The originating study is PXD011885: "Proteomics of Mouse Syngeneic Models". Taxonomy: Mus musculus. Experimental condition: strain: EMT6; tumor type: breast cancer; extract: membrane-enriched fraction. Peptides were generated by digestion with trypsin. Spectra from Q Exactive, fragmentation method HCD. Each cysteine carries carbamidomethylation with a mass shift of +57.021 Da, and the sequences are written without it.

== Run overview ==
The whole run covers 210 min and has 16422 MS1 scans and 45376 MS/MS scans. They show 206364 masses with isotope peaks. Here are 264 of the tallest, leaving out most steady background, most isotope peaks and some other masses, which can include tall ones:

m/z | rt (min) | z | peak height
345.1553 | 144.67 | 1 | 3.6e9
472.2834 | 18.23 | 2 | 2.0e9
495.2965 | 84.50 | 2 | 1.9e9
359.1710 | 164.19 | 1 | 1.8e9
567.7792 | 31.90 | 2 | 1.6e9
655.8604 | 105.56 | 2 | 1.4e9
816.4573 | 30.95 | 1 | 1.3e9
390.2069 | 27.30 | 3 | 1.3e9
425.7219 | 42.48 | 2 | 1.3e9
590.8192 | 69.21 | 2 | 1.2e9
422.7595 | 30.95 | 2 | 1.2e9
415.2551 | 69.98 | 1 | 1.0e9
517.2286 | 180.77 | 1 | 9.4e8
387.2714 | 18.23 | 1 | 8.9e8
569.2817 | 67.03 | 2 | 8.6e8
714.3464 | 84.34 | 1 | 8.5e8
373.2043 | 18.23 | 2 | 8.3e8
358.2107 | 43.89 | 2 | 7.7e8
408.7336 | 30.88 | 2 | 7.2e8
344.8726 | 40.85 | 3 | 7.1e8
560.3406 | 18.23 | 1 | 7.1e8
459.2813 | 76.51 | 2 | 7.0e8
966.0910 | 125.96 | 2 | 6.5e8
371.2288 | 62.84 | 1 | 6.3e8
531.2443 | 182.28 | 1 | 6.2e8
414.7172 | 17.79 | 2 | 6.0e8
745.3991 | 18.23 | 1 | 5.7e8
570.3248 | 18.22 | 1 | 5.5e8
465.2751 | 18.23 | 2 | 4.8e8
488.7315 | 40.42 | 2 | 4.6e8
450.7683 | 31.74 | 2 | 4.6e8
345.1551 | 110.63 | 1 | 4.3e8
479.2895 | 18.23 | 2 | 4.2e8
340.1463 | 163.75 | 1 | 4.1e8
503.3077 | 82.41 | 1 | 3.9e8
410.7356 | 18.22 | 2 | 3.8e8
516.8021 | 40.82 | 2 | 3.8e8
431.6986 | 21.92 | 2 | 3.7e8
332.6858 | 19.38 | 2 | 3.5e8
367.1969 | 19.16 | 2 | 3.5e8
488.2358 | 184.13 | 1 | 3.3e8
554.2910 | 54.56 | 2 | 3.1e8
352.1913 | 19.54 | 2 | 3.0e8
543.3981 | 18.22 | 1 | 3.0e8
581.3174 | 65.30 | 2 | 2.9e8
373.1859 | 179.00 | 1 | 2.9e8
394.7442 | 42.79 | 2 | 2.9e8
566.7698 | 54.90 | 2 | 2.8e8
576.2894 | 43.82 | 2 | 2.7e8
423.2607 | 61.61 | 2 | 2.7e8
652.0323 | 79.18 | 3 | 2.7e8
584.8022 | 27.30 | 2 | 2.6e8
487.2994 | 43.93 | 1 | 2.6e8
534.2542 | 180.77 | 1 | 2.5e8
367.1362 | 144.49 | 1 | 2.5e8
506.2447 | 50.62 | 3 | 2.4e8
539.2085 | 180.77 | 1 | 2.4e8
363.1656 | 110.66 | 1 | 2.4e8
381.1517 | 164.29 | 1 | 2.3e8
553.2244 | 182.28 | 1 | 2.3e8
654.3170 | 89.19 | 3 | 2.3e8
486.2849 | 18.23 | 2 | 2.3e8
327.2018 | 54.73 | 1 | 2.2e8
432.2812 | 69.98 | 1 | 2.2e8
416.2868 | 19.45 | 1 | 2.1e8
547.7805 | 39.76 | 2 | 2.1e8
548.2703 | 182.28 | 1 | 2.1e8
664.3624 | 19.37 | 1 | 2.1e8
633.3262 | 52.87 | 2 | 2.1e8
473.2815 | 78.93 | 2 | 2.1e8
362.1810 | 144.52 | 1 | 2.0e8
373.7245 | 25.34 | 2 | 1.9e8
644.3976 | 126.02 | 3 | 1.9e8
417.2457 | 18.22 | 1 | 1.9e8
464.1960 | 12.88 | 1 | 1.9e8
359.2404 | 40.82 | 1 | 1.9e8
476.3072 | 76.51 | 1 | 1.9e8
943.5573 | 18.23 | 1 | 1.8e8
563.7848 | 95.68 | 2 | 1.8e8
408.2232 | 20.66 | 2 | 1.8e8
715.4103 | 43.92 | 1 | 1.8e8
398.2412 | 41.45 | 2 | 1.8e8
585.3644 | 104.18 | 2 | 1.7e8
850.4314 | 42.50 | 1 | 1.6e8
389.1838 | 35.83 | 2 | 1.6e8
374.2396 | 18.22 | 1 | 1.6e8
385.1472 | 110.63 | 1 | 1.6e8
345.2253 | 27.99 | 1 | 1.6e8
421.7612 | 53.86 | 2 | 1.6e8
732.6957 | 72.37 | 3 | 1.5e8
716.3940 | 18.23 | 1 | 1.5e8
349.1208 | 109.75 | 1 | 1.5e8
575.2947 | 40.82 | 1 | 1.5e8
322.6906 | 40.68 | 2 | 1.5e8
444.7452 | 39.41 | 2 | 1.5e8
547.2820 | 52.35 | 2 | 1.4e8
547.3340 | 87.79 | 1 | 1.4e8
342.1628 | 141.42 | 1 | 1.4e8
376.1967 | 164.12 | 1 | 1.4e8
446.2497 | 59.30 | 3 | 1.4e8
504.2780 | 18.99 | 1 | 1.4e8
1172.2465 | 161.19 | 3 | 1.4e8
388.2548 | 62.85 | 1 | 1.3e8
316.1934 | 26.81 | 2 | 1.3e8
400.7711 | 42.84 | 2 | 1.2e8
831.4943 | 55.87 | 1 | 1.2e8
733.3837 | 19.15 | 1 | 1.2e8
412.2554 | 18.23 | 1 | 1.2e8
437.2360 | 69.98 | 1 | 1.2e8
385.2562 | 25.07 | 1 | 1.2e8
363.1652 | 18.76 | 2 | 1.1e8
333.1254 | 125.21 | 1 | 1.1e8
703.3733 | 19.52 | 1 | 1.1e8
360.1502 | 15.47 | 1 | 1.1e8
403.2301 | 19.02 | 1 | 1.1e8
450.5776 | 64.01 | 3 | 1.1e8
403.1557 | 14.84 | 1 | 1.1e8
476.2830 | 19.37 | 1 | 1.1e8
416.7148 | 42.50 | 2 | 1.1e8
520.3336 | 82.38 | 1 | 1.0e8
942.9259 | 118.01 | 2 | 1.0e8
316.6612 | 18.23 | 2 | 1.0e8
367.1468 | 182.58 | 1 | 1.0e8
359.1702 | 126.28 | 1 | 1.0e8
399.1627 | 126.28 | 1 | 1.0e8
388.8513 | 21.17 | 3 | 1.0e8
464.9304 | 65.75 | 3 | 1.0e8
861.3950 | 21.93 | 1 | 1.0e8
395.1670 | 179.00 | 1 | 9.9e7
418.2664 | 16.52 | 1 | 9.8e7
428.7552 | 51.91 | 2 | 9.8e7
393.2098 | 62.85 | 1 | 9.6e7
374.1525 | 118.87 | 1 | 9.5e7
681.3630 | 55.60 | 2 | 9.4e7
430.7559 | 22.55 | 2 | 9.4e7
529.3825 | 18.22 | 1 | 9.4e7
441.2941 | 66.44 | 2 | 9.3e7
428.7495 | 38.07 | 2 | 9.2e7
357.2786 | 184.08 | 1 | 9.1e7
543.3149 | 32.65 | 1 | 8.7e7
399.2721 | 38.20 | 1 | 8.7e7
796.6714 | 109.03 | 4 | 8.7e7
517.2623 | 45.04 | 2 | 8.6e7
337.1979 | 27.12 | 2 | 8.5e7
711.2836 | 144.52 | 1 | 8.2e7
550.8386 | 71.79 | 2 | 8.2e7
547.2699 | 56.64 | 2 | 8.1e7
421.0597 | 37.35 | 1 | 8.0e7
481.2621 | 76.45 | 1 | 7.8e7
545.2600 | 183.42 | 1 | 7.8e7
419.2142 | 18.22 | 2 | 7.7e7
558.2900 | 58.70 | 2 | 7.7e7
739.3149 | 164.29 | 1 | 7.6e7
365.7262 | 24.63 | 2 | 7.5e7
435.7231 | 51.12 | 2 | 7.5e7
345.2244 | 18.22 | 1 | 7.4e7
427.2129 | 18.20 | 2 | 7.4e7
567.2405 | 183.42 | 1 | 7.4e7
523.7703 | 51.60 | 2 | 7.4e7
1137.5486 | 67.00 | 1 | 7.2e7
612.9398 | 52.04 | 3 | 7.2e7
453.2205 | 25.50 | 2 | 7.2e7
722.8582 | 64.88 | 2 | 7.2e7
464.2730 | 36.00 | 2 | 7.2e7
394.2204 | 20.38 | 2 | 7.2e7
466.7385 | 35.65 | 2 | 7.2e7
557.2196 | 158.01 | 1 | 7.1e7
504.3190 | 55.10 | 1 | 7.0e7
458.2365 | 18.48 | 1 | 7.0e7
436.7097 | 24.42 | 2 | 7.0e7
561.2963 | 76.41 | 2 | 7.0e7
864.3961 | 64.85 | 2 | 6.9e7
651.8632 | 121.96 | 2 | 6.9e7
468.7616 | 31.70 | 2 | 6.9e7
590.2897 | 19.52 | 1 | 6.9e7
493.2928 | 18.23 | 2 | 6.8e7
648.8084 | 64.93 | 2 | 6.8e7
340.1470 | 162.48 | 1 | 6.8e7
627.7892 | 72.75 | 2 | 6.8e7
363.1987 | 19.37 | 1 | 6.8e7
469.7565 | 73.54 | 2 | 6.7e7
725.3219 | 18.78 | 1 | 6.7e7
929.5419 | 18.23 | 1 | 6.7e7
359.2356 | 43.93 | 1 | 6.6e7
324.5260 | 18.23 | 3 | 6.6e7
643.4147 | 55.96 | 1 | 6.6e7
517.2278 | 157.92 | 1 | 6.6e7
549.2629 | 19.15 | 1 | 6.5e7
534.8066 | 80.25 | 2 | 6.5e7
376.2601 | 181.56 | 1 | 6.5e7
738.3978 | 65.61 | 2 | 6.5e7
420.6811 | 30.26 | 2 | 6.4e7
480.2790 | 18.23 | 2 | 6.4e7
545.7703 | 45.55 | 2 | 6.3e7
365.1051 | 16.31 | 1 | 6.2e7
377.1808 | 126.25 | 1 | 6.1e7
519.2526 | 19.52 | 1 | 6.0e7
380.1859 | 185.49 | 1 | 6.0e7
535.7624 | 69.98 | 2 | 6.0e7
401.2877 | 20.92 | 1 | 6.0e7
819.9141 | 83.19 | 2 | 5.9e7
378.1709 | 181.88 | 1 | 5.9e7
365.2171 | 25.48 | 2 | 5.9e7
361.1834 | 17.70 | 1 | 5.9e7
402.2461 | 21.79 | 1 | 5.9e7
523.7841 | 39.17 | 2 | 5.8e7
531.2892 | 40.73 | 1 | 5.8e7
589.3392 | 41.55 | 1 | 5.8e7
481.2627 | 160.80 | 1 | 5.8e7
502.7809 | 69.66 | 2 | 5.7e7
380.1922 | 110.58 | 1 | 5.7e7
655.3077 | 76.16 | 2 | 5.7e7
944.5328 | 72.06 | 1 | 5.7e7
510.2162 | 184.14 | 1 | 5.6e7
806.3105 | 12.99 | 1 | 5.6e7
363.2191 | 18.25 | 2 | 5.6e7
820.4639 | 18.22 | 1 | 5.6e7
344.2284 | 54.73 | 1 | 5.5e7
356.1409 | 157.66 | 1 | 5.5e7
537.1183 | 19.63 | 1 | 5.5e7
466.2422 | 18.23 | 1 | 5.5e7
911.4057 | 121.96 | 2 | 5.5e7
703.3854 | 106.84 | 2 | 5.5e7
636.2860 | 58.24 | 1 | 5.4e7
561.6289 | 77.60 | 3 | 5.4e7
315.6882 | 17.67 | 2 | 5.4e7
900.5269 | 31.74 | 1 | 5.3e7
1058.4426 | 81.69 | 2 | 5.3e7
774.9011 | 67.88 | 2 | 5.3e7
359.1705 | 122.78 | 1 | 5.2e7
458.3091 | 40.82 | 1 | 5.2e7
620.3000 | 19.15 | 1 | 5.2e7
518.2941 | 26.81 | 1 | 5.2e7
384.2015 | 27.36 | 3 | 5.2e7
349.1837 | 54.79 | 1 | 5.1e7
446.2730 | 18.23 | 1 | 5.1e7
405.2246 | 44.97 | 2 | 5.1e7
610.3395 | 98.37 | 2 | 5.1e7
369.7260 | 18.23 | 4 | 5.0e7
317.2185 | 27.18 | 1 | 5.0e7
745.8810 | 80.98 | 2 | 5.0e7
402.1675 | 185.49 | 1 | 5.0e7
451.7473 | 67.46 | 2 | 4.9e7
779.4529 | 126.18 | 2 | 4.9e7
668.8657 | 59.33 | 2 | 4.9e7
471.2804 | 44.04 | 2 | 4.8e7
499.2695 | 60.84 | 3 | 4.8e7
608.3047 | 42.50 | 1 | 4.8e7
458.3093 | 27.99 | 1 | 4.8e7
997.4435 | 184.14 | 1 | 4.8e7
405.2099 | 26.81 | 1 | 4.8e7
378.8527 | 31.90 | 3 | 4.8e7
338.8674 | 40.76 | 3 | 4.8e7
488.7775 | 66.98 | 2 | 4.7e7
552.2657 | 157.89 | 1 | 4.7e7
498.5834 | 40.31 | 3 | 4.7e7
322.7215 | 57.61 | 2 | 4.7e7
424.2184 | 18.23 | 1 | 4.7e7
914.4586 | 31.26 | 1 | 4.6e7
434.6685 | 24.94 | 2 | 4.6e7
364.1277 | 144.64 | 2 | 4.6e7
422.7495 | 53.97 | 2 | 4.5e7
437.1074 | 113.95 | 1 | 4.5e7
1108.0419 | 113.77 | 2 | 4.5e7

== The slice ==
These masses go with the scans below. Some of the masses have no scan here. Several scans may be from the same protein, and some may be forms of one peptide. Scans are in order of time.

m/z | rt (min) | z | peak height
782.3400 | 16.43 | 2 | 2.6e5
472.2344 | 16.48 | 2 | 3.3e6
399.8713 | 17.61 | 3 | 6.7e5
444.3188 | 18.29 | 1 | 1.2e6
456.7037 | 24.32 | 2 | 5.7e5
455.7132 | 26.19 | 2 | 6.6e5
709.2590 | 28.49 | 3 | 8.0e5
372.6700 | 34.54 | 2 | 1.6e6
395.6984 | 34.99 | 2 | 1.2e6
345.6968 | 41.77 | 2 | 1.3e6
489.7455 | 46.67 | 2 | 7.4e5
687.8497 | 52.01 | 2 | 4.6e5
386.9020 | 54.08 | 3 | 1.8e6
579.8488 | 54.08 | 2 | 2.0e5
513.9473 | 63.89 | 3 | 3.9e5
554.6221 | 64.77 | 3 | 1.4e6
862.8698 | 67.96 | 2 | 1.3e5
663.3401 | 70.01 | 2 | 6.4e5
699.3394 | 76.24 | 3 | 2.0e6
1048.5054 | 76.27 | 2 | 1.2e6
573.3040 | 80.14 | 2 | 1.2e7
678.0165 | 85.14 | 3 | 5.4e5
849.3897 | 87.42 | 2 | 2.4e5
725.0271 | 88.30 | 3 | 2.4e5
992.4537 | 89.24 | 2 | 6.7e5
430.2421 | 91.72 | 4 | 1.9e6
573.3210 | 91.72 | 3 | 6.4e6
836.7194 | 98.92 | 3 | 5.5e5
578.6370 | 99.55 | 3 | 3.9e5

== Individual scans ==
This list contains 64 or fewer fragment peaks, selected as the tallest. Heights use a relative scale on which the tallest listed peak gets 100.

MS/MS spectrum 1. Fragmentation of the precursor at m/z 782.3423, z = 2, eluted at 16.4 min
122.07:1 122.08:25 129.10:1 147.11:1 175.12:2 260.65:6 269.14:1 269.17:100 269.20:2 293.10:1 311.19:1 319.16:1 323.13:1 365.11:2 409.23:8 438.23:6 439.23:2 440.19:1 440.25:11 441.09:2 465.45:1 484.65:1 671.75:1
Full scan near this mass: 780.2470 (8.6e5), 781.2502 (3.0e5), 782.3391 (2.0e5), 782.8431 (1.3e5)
Putative peptide: unknown

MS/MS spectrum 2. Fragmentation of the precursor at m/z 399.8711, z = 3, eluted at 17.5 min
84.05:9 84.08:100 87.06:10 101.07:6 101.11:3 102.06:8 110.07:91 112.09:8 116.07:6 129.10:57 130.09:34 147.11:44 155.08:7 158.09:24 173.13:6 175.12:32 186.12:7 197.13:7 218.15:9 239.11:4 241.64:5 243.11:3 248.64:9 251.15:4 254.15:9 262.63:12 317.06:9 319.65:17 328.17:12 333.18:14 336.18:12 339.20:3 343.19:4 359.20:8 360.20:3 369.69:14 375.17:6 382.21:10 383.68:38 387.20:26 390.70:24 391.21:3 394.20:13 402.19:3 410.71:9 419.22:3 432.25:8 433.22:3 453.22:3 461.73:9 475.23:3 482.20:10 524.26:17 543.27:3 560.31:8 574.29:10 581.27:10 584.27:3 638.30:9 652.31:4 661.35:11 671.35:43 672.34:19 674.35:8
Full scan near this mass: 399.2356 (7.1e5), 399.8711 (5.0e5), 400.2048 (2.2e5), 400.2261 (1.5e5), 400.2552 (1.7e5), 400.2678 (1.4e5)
Putative peptide: RTEHNQVGEK
Posterior probability: 99%
Source protein: a variant or close relative of Lamina-associated polypeptide 2, isoforms beta/delta/epsilon/gamma (Tmpo, Q61029)
Assignments:
147.11	y1
333.18	y3
432.25	y4
560.31	y5
674.35	y6
387.20	b3
524.26	b4
262.63	b4 2+
638.30	b5
319.65	b5 2+
383.68	b6 2+
433.22	b7 2+
461.73	b8 2+
129.10	y1-H2O
130.09	y1-NH3
543.27	y5-NH3
375.17	b6-NH3 2+
453.22	b8-NH3 2+
359.20	a3
394.20	prec-NH3 3+
243.11	int NQ
482.20	int TEHN
84.05	immonium E-H2O
84.08	immonium K-NH3
87.06	immonium N
101.07	immonium Q
101.11	immonium K
102.06	immonium E
110.07	immonium H
112.09	immonium R-NH3

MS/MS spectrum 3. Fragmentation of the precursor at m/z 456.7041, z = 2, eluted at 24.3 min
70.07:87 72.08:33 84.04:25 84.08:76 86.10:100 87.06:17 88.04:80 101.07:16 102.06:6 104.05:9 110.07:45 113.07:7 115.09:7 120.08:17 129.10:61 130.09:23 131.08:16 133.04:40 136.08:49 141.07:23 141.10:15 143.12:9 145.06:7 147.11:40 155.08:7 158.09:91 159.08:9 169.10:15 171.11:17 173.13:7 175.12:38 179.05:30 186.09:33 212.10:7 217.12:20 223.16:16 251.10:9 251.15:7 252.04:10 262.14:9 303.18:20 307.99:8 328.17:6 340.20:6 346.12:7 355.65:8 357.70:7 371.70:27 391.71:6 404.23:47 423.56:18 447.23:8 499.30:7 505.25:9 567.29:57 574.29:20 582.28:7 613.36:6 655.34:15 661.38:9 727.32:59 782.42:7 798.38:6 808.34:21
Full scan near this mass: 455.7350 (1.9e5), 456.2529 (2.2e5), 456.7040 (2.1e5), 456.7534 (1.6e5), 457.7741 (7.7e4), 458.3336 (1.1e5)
Putative peptide: NACYTGAR
Posterior probability: 99%
Source protein: Plexin-B2 (Plxnb2, B2RXS4)
Assignments:
175.12	y1
303.18	y3
404.23	y4
567.29	y5
727.32	y6
186.09	b2
346.12	b3
355.65	y6-NH3 2+
87.06	a1
158.09	a2
133.04	immonium C(cam)
136.08	immonium Y

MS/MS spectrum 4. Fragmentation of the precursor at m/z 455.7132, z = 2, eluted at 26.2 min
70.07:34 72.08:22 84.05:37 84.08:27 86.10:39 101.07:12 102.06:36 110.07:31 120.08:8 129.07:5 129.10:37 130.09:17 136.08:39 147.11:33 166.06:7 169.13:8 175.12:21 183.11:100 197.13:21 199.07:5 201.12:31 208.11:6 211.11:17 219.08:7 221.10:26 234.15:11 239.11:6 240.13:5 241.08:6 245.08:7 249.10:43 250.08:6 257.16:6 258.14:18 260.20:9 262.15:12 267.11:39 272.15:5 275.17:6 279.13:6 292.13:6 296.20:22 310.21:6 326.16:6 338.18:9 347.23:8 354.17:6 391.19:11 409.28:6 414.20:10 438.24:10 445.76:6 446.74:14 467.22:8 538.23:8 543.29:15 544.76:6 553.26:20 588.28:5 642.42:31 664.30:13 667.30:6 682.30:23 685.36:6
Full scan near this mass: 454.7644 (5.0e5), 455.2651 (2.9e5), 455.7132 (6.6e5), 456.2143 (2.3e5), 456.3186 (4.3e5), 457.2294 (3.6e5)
Putative peptide: EVEDYQK
Posterior probability: 99%
Source protein: Small ribosomal subunit protein mS35 (Mrps35, Q8BJZ4)
Assignments:
147.11	y1
275.17	y2
438.24	y3
553.26	y4
682.30	y5
391.19	y6 2+
129.10	y1-H2O
130.09	y1-NH3
257.16	y2-H2O
258.14	y2-NH3
664.30	y5-H2O
211.11	b2-H2O
102.06	a1
201.12	a2
72.08	immonium V
84.05	immonium E-H2O
84.08	immonium K-NH3
101.07	immonium Q
136.08	immonium Y

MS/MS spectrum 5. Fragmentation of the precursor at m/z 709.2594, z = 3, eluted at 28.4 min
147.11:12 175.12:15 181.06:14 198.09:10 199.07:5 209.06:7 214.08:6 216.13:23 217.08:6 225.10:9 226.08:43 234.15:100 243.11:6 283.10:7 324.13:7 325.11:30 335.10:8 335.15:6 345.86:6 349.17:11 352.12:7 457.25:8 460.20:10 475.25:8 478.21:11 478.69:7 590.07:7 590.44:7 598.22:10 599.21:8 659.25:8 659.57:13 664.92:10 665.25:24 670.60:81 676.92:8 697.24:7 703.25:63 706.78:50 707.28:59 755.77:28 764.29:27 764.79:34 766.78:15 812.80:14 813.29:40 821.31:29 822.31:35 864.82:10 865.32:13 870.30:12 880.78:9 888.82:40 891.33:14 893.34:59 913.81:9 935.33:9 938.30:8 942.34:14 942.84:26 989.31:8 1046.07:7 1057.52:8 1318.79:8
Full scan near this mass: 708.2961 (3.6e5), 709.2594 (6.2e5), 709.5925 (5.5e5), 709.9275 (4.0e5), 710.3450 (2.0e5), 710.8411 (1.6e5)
Putative peptide: QNGSNDSDRYS[+79.9663]DNDEDSK
Posterior probability: 60%
Competing matches: QNGSNDS[+79.9663]DRYSDNDEDSK, 35%
The fragments leave the site open.
Source protein: Lamina-associated polypeptide 2, isoforms beta/delta/epsilon/gamma (Tmpo, Q61029)
Assignments (first sequence):
147.11	y1
234.15	y2
349.17	y3
478.21	y4
707.28	y6
822.31	y7
989.31	y8
755.77	y12 2+
813.29	y13 2+
870.30	y14 2+
913.81	y15 2+
942.34	y16 2+
243.11	b2
703.25	b7
216.13	y2-H2O
460.20	y4-H2O
891.33	y8-H3PO4
706.78	y12-H3PO4 2+
764.29	y13-H3PO4 2+
821.31	y14-H3PO4 2+
864.82	y15-H3PO4 2+
893.34	y16-H3PO4 2+
225.10	b2-H2O
226.08	b2-NH3
283.10	b3-NH3
598.22	b6-H2O
599.21	b6-NH3
478.69	b9-H2O 2+
880.78	b15-NH3 2+
938.30	b16-NH3 2+
764.79	y13-H3PO4 2+ isotope
865.32	y15-H3PO4 2+ isotope
942.84	y16 2+ isotope

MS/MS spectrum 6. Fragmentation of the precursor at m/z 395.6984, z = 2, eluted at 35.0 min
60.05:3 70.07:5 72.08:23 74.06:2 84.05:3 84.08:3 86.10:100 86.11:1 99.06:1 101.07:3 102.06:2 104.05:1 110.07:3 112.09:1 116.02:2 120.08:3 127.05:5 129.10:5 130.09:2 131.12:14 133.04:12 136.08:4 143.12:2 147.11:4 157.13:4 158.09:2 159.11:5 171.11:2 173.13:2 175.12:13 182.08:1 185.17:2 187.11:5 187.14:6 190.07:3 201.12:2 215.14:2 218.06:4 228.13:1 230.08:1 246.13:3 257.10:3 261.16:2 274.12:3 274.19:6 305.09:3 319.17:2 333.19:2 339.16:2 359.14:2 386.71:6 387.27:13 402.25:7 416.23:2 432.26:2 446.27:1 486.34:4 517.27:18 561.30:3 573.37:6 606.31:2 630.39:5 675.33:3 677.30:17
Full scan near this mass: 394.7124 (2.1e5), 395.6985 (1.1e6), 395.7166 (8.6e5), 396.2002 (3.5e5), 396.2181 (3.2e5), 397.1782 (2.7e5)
Putative peptide: ICDGLGR
Posterior probability: 85%
Source protein: Tumor necrosis factor alpha-induced protein 8-like protein 1 (Tnfaip8l1, Q8K288)
Assignments:
175.12	y1
402.25	y4
517.27	y5
677.30	y6
339.16	y6 2+
274.12	b2
158.09	y1-NH3
246.13	a2
143.12	int GL-CO
171.11	int GL
228.13	int GLG
86.10	immonium L/I
112.09	immonium R-NH3
133.04	immonium C(cam)
Likely interfering peptide: CGSVLVR, charge 2, m/z 395.72; its peaks: b2 218.06, y2 274.19, b3 305.09, y3 387.27, y4 486.34, y5 573.37, y6 630.39

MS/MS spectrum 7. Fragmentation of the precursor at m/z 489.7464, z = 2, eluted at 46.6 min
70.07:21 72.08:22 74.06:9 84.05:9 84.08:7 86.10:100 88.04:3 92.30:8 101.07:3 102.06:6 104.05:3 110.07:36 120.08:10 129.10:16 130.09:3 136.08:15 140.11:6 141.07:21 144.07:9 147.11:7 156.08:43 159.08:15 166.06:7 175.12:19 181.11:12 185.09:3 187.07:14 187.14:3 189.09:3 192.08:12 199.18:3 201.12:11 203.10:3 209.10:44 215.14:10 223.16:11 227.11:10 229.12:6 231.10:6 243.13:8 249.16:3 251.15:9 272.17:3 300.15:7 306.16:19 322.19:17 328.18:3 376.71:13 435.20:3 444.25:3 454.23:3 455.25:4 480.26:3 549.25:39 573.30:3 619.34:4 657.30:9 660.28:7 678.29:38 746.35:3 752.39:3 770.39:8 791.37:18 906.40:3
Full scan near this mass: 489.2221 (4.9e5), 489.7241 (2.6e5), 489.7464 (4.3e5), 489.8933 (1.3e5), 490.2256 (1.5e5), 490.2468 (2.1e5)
Putative peptide: AHLLADMAH
Posterior probability: 95%
Source protein: Serine hydroxymethyltransferase, mitochondrial (Shmt2, Q9CZN7)
Assignments:
156.08	y1
227.11	y2
657.30	y6
770.39	y7
454.23	y8 2+
209.10	b2
322.19	b3
181.11	a2
300.15	int LAD
86.10	immonium L/I
88.04	immonium D
104.05	immonium M
110.07	immonium H

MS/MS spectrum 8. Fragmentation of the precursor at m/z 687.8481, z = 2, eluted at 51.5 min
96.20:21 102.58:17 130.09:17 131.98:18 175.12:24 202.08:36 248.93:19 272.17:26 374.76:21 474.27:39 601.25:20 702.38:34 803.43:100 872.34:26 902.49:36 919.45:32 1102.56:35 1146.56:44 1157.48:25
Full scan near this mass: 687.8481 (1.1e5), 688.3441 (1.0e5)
Putative peptide: NSAEAVTEVPTTR
Posterior probability: 99%
Source protein: E3 ubiquitin-protein ligase RLIM (Rlim, Q9WTV7)
Assignments:
175.12	y1
474.27	y4
702.38	y6
803.43	y7
902.49	y8
1102.56	y10
202.08	b2

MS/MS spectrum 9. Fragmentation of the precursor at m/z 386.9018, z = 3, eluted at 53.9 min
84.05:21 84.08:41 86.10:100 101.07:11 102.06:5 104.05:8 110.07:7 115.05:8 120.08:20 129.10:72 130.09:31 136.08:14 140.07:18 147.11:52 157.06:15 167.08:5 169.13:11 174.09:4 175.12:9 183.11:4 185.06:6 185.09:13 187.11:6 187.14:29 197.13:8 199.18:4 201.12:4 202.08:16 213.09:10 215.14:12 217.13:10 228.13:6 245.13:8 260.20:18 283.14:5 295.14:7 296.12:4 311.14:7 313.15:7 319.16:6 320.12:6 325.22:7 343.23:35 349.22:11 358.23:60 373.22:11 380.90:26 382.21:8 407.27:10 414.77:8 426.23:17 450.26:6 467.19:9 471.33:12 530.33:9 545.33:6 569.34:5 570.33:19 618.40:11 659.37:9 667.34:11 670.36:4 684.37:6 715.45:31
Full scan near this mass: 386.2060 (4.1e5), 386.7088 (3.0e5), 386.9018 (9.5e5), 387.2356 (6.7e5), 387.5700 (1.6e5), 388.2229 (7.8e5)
Putative peptide: QTTLPFKPVK
Posterior probability: 99%
Source protein: DNA topoisomerase 2-alpha (Top2a, Q01320)
Assignments:
147.11	y1
343.23	y3
471.33	y4
618.40	y5
715.45	y6
358.23	y6 2+
414.77	y7 2+
129.10	y1-H2O
130.09	y1-NH3
325.22	y3-H2O
213.09	b2-NH3
313.15	b3-H2O
426.23	b4-H2O
670.36	b6-H2O
101.07	a1
380.90	prec-H2O 3+
169.13	int PV-CO
187.14	int TL-CO
197.13	int PV
215.14	int TL
217.13	int PF-CO
245.13	int PF
373.22	int PFK
569.34	int PFKPV
84.05	immonium Q-NH3
84.08	immonium K-NH3
86.10	immonium L/I
120.08	immonium F

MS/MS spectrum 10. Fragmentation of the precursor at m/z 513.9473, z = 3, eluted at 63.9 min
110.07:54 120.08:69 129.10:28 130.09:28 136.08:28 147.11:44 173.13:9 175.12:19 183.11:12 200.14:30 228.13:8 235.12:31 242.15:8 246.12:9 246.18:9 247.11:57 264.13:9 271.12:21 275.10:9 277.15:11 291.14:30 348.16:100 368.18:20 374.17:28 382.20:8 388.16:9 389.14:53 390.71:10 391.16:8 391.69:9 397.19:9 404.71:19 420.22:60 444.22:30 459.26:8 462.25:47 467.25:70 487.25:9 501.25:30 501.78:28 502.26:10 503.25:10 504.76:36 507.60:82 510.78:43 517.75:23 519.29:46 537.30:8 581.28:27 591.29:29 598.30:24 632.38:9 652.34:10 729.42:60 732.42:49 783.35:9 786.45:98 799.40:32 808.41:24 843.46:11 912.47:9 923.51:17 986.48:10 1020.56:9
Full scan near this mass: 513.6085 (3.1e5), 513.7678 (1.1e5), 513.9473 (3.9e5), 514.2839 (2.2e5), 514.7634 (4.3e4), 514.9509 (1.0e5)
Putative peptide: RDTAHNLPEFIVK
Posterior probability: 99%
Source protein: Plexin-B2 (Plxnb2, B2RXS4)
Assignments:
147.11	y1
246.18	y2
732.42	y6
444.22	b4
581.28	b5
291.14	b5 2+
348.16	b6 2+
808.41	b7
404.71	b7 2+
517.75	b9 2+
591.29	b10 2+
129.10	y1-H2O
130.09	y1-NH3
374.17	int PEF
487.25	int LPEF
110.07	immonium H
120.08	immonium F

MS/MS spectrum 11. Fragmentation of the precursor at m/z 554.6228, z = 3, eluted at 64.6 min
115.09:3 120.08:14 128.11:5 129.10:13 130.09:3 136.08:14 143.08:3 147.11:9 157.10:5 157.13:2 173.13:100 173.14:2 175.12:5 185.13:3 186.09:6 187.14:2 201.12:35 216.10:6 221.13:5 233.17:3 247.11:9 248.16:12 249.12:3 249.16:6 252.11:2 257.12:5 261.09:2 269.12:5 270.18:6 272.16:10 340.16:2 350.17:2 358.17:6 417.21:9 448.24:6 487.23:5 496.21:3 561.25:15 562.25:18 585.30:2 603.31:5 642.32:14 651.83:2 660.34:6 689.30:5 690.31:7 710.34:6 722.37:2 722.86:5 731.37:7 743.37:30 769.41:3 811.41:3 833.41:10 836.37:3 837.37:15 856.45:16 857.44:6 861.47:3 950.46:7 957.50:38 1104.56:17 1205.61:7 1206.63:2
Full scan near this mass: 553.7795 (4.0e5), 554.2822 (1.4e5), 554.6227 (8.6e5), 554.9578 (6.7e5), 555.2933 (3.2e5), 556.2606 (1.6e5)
Putative peptide: SLAANTFTITGHAETK
Posterior probability: 99%
Source protein: Transcription factor BTF3 (Btf3, Q64152)
Assignments:
147.11	y1
248.16	y2
448.24	y4
585.30	y5
642.32	y6
743.37	y7
856.45	y8
957.50	y9
1104.56	y10
1205.61	y11
603.31	y11 2+
660.34	y12 2+
731.37	y14 2+
201.12	b2
272.16	b3
129.10	y1-H2O
130.09	y1-NH3
651.83	y12-NH3 2+
722.37	y14-H2O 2+
722.86	y14-NH3 2+
173.13	a2
115.09	int AA-CO
143.08	int AA
157.13	int LA-CO
185.13	int LA
186.09	int AN
216.10	int NT
221.13	int TF-CO
249.12	int TF
257.12	int AAN
350.17	int TFT
358.17	int AANT
120.08	immonium F

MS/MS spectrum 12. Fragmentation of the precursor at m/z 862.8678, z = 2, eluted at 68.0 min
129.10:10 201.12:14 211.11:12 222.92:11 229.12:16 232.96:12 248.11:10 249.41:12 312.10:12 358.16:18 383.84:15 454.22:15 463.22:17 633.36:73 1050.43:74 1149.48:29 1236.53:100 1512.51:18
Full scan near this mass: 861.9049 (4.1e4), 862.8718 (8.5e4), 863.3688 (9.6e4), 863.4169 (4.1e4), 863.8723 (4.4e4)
Putative peptide: EVEMSVDDEDINSSR
Posterior probability: 90%
Source protein: Anillin (Anln, Q8K298)
Assignments:
463.22	y4
1050.43	y9
1149.48	y10
1236.53	y11
229.12	b2
358.16	b3
211.11	b2-H2O
201.12	a2

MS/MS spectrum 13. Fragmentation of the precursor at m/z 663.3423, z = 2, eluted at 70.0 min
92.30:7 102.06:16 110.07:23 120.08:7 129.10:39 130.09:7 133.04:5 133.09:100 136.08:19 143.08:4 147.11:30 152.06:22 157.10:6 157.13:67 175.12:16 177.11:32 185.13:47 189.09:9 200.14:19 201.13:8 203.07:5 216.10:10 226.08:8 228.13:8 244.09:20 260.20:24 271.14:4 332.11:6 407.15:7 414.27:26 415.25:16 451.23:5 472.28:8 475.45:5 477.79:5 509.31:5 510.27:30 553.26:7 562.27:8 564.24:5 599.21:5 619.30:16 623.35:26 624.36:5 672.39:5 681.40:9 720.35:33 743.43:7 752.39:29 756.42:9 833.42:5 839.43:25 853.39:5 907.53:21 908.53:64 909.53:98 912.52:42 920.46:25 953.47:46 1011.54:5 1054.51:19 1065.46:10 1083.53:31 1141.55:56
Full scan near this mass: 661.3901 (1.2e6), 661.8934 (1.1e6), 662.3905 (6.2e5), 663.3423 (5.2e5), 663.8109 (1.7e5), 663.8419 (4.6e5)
Putative peptide: ALSTNSELSTFR
Posterior probability: 99%
Source protein: Collectin-12 (Colec12, Q8K4Q8)
Assignments:
175.12	y1
510.27	y4
623.35	y5
752.39	y6
839.43	y7
953.47	y8
1054.51	y9
1141.55	y10
185.13	b2
562.27	y10-H2O 2+
157.13	a2
102.06	immonium E
120.08	immonium F

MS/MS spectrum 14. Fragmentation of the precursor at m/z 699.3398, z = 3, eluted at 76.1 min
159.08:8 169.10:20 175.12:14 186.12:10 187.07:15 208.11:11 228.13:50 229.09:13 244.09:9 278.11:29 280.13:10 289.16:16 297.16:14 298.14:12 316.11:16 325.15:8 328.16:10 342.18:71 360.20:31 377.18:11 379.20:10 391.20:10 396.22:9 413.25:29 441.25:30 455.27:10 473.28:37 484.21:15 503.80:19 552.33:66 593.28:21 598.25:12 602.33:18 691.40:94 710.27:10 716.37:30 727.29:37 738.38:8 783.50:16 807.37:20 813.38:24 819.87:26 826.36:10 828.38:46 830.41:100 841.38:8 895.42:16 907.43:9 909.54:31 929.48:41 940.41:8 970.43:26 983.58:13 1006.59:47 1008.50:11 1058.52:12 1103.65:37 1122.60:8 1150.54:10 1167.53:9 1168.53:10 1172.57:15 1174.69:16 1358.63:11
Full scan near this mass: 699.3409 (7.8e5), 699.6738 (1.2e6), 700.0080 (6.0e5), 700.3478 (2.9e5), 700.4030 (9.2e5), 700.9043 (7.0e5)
Putative peptide: INNVPAEGENEVNNELANR
Posterior probability: 99%
Source protein: CYFIP-related Rac1 interactor B (Cyrib, Q921M7)
Assignments:
175.12	y1
289.16	y2
360.20	y3
473.28	y4
602.33	y5
716.37	y6
830.41	y7
929.48	y8
1058.52	y9
1172.57	y10
1358.63	y12
828.38	y15 2+
228.13	b2
342.18	b3
441.25	b4
738.38	b7
1167.53	b11
455.27	y4-H2O
813.38	y7-NH3
819.87	y15-NH3 2+
325.15	b3-NH3
413.25	a4
159.08	int EG-CO
169.10	int PA
187.07	int EG
229.09	int NN
244.09	int EN
280.13	int PAE-H2O
298.14	int PAE
316.11	int EGE
328.16	int NNV
484.21	int PAEGE
598.25	int PAEGEN
1168.53	b11 isotope

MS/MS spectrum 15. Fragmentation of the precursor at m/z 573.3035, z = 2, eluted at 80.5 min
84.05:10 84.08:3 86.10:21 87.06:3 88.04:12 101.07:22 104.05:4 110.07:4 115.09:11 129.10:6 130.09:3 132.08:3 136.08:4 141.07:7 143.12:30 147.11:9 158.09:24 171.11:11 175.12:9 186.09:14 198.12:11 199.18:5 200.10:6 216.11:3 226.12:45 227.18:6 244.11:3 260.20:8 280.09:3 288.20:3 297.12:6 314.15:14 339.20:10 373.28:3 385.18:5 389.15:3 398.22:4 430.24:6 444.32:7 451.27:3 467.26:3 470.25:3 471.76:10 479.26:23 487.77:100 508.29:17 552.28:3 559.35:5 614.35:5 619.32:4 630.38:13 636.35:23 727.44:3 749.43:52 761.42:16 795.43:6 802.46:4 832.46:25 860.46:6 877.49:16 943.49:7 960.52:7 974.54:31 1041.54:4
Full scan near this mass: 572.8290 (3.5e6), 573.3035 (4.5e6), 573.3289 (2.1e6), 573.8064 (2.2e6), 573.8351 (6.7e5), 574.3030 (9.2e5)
Putative peptide: NAQAMADALLK
Posterior probability: 99%
Source protein: Serine hydroxymethyltransferase, mitochondrial (Shmt2, Q9CZN7)
Assignments:
147.11	y1
260.20	y2
373.28	y3
444.32	y4
559.35	y5
630.38	y6
761.42	y7
832.46	y8
960.52	y9
186.09	b2
314.15	b3
385.18	b4
129.10	y1-H2O
130.09	y1-NH3
943.49	y9-NH3
471.76	y9-H2O 2+
297.12	b3-NH3
87.06	a1
158.09	a2
389.15	int AMAD
84.05	immonium Q-NH3
84.08	immonium K-NH3
86.10	immonium L/I
88.04	immonium D
101.07	immonium Q
104.05	immonium M
Likely interfering peptide: AVPQLQGYLR, charge 2, m/z 572.83; its peaks: b2 171.11, y1 175.12, y2 288.20, y3 451.27, y4 508.29, y5 636.35, y6 749.43, y7 877.49, y8 974.54

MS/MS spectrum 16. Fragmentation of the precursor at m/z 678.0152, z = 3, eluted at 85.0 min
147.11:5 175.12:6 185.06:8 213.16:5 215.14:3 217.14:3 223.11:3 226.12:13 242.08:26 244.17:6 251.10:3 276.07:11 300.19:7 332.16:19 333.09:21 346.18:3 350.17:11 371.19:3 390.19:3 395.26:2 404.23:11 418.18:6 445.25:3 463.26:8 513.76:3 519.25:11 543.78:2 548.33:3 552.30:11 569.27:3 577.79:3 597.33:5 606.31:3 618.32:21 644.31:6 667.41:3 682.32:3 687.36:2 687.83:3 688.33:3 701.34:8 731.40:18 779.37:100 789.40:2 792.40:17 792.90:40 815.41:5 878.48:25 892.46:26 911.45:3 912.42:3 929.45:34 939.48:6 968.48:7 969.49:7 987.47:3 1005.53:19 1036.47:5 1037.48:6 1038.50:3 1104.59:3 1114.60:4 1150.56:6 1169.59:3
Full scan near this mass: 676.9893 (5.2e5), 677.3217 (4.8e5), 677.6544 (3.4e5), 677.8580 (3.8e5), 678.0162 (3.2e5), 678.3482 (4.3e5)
Putative peptide: RPTELMSNPQFIVDGATR
Posterior probability: 99%
Source protein: Calpain-1 catalytic subunit (Capn1, O35350)
Assignments:
175.12	y1
404.23	y4
519.25	y5
618.32	y6
731.40	y7
878.48	y8
552.30	y10 2+
597.33	b5
815.41	b7
929.45	b8
513.76	b9 2+
577.79	b10 2+
543.78	y10-NH3 2+
644.31	y12-NH3 2+
911.45	b8-H2O
912.42	b8-NH3
569.27	b10-NH3 2+

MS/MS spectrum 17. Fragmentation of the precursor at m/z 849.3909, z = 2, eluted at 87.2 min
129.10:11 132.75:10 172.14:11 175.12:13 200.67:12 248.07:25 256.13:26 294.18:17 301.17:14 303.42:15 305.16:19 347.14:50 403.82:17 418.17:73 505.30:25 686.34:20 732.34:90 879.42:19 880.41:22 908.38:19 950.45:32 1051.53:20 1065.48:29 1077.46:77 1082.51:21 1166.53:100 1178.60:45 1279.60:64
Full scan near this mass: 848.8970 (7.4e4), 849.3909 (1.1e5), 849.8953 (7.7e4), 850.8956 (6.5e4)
Putative peptide: SCVAITDAFPQNMSR with an M+1 precursor
Posterior probability: 90%
Source protein: Plexin-B2 (Plxnb2, B2RXS4)
Assignments:
175.12	y1
732.34	y6
879.42	y7
950.45	y8
1065.48	y9
1166.53	y10
1279.60	y11
248.07	b2
347.14	b3
418.17	b4

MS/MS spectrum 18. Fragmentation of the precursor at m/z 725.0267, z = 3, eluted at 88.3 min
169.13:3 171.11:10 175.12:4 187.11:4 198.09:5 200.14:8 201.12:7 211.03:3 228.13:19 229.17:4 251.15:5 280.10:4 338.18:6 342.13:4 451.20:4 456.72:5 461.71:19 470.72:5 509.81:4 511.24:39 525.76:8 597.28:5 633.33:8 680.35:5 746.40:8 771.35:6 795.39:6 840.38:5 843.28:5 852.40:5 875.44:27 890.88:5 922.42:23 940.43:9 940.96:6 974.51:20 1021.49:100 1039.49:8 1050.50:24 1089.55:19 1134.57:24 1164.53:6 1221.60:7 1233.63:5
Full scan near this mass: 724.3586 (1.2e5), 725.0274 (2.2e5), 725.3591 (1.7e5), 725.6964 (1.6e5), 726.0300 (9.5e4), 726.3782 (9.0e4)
Putative peptide: IHCSVQNTVIPEDFSIADK
Posterior probability: 90%
Source protein: Dimethyladenosine transferase (Dimt1, Q9D0D4)
Assignments:
795.39	y7
1021.49	y9
511.24	y9 2+
1134.57	y10
1233.63	y11
251.15	b2
597.28	b5
940.43	b8
470.72	b8 2+
1039.49	b9
922.42	b8-H2O
461.71	b8-H2O 2+
187.11	int SV
200.14	int VQ-CO
201.12	int TV
228.13	int VQ
342.13	int PED

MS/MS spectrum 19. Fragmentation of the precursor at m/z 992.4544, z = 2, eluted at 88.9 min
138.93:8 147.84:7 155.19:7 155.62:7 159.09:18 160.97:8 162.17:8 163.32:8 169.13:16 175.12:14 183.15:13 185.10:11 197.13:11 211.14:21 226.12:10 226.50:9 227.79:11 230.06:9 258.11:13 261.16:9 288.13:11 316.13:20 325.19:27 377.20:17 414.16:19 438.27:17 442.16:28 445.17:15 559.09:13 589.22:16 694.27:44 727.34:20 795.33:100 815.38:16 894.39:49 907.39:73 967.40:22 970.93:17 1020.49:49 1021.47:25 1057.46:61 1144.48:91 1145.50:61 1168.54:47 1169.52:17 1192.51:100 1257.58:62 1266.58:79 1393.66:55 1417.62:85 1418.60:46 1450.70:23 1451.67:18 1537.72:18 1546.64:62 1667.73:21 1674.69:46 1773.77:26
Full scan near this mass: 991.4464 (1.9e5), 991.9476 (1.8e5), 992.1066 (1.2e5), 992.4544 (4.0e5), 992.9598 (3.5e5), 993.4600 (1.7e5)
Putative peptide: LPVQECLSYVTCAQCR
Posterior probability: 90%
Source protein: Plexin-B2 (Plxnb2, B2RXS4)
Assignments:
175.12	y1
694.27	y5
795.33	y6
894.39	y7
1057.46	y8
1144.48	y9
1257.58	y10
1417.62	y11
1546.64	y12
1674.69	y13
1773.77	y14
211.14	b2
438.27	b4
727.34	b6
1450.70	b12
183.15	a2
169.13	int PV-CO
197.13	int PV
258.11	int QE
325.19	int PVQ

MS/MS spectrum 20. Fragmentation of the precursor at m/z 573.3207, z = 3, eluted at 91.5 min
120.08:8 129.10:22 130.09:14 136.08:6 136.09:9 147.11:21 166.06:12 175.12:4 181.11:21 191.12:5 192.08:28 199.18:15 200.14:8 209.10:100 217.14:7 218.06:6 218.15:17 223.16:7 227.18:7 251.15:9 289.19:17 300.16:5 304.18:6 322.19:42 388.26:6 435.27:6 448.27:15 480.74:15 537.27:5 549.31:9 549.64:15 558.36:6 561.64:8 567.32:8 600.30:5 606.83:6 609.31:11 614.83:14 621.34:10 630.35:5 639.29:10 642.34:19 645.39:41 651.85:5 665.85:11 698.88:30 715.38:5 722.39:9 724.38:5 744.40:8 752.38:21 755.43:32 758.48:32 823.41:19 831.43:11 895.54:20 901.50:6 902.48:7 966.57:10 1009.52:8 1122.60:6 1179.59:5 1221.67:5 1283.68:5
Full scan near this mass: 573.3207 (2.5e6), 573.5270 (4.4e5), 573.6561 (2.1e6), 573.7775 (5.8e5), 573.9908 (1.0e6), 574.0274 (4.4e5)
Compared with scan 7, this peptide measures about 739.46 Da heavier. Recurring here: scan 7's b2 and b3. Shifted by that mass: that scan's y1 to 895.54 (y9 here), y2 to 966.57 (y10 here).
Putative peptide: AHLLADMAHISGLVAAK
Posterior probability: 99%
Source protein: Serine hydroxymethyltransferase, mitochondrial (Shmt2, Q9CZN7)
Assignments:
147.11	y1
218.15	y2
289.19	y3
388.26	y4
558.36	y6
645.39	y7
758.48	y8
895.54	y9
448.27	y9 2+
966.57	y10
549.31	y11 2+
606.83	y12 2+
1283.68	y13
642.34	y13 2+
698.88	y14 2+
755.43	y15 2+
549.64	y16 3+
209.10	b2
322.19	b3
435.27	b4
621.34	b6
752.38	b7
823.41	b8
480.74	b9 2+
609.31	b12 2+
665.85	b13 2+
715.38	b14 2+
129.10	y1-H2O
130.09	y1-NH3
200.14	y2-H2O
304.18	b3-H2O
600.30	b12-H2O 2+
181.11	a2
567.32	prec-H2O 3+
199.18	int LL-CO
223.16	int HL-CO
227.18	int LL
251.15	int HL
300.16	int LAD

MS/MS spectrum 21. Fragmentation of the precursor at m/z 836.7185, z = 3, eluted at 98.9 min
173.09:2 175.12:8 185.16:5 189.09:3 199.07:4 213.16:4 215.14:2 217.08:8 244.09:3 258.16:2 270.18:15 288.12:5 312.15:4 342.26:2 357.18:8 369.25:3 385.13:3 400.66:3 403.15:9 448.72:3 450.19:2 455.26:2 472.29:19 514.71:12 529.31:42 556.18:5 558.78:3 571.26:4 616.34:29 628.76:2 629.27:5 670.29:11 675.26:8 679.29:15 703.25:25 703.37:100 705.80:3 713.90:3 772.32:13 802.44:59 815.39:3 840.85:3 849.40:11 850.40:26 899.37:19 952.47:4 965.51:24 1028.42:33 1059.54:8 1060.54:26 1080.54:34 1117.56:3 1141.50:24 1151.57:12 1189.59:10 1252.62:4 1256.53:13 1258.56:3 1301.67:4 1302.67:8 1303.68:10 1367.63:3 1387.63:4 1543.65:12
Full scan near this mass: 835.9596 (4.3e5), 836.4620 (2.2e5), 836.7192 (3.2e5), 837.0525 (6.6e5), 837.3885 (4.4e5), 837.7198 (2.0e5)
Putative peptide: CEEHFPVEIDTADYVSSGPSIR
Posterior probability: 99%
Source protein: Small ribosomal subunit protein mS35 (Mrps35, Q8BJZ4)
Assignments:
175.12	y1
472.29	y4
529.31	y5
616.34	y6
703.37	y7
802.44	y8
965.51	y9
1080.54	y10
1151.57	y11
1252.62	y12
1367.63	y13
556.18	b4
703.25	b5
400.66	b6 2+
899.37	b7
450.19	b7 2+
1028.42	b8
514.71	b8 2+
1141.50	b9
571.26	b9 2+
1256.53	b10
628.76	b10 2+
679.29	b11 2+
1543.65	b13
772.32	b13 2+
455.26	y4-NH3
670.29	b11-H2O 2+
705.80	b12-H2O 2+
675.26	a5
173.09	int TA
189.09	int DT-CO
199.07	int DT-H2O
217.08	int DT
288.12	int DTA
403.15	int DTAD
Likely interfering peptide: VIGVLEPLPPEDYTK, charge 2, m/z 835.46; its peaks: b2 213.16, b3 270.18, b4 369.25, y7 849.40, y9 1059.54, y11 1301.67

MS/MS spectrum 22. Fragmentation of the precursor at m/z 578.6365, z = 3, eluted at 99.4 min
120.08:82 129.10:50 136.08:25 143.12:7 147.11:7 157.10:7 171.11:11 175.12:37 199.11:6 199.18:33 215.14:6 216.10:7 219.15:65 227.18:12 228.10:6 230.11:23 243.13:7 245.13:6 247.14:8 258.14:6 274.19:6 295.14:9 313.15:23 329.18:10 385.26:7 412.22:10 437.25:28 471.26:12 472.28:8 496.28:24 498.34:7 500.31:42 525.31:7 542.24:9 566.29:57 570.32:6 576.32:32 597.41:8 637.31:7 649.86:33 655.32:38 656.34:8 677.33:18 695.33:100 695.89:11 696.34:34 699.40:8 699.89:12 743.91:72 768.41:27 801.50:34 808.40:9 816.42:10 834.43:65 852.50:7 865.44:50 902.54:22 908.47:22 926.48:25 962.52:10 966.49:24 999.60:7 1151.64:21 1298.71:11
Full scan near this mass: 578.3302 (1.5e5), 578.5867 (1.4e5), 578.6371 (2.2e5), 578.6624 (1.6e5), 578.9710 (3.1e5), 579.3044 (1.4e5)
Putative peptide: MATHTLITGLEEYVR
Posterior probability: 99%
Source protein: Large proline-rich protein BAG6 (Bag6, Q9Z1R2)
Assignments:
175.12	y1
274.19	y2
437.25	y3
566.29	y4
695.33	y5
865.44	y7
966.49	y8
542.24	b5
655.32	b6
768.41	b7
926.48	b9
677.33	y5-H2O
637.31	b6-H2O
908.47	b9-H2O
136.08	immonium Y

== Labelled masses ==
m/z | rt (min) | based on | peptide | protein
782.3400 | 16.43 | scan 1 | unknown | -
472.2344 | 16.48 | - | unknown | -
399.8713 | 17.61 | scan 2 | RTEHNQVGEK | a variant or close relative of Tmpo
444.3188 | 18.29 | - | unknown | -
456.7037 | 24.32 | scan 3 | NACYTGAR | Plxnb2
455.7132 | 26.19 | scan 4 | EVEDYQK | Mrps35
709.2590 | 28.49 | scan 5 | QNGSNDSDRYS[+79.9663]DNDEDSK (site uncertain) | Tmpo
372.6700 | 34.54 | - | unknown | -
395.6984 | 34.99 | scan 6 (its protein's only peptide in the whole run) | ICDGLGR | Tnfaip8l1 (rests on one peptide)
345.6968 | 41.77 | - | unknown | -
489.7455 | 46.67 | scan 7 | AHLLADMAH | Shmt2
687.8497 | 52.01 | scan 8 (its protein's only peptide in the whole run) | NSAEAVTEVPTTR | Rlim (rests on one peptide)
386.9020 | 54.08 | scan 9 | QTTLPFKPVK | Top2a
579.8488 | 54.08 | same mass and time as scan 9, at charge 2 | QTTLPFKPVK | Top2a
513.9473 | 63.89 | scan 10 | RDTAHNLPEFIVK | Plxnb2
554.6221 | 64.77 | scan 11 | SLAANTFTITGHAETK | Btf3
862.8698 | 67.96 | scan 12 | EVEMSVDDEDINSSR | Anln
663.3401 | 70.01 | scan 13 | ALSTNSELSTFR | Colec12
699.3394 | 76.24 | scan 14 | INNVPAEGENEVNNELANR | Cyrib
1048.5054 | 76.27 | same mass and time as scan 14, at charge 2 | INNVPAEGENEVNNELANR | Cyrib
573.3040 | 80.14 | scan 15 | NAQAMADALLK | Shmt2
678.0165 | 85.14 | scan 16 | RPTELMSNPQFIVDGATR | Capn1
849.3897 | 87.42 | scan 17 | SCVAITDAFPQNMSR with an M+1 precursor | Plxnb2
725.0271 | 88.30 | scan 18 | IHCSVQNTVIPEDFSIADK | Dimt1
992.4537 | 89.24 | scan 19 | LPVQECLSYVTCAQCR | Plxnb2
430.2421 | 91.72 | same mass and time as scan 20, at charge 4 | AHLLADMAHISGLVAAK | Shmt2
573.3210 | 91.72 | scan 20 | AHLLADMAHISGLVAAK | Shmt2
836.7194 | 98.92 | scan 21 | CEEHFPVEIDTADYVSSGPSIR | Mrps35
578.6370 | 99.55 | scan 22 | MATHTLITGLEEYVR | Bag6

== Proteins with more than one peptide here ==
- Scans 2 and 5: 2 peptides of Lamina-associated polypeptide 2, isoforms beta/delta/epsilon/gamma (Tmpo, Q61029) or of its close relatives.
- Scans 3, 10, 17 and 19: 4 peptides of Plexin-B2 (Plxnb2, B2RXS4). These scans cover residues 329-336, 466-481, 519-533 and 1168-1180 of its 1842 residues.
- Scans 4 and 21: 2 peptides of Small ribosomal subunit protein mS35 (Mrps35, Q8BJZ4). These scans cover residues 140-161 and 285-291 of its 320 residues.
- Scans 7, 15 and 20: 3 peptides of Serine hydroxymethyltransferase, mitochondrial (Shmt2, Q9CZN7). These scans cover residues 246-262 and 357-367 of its 504 residues.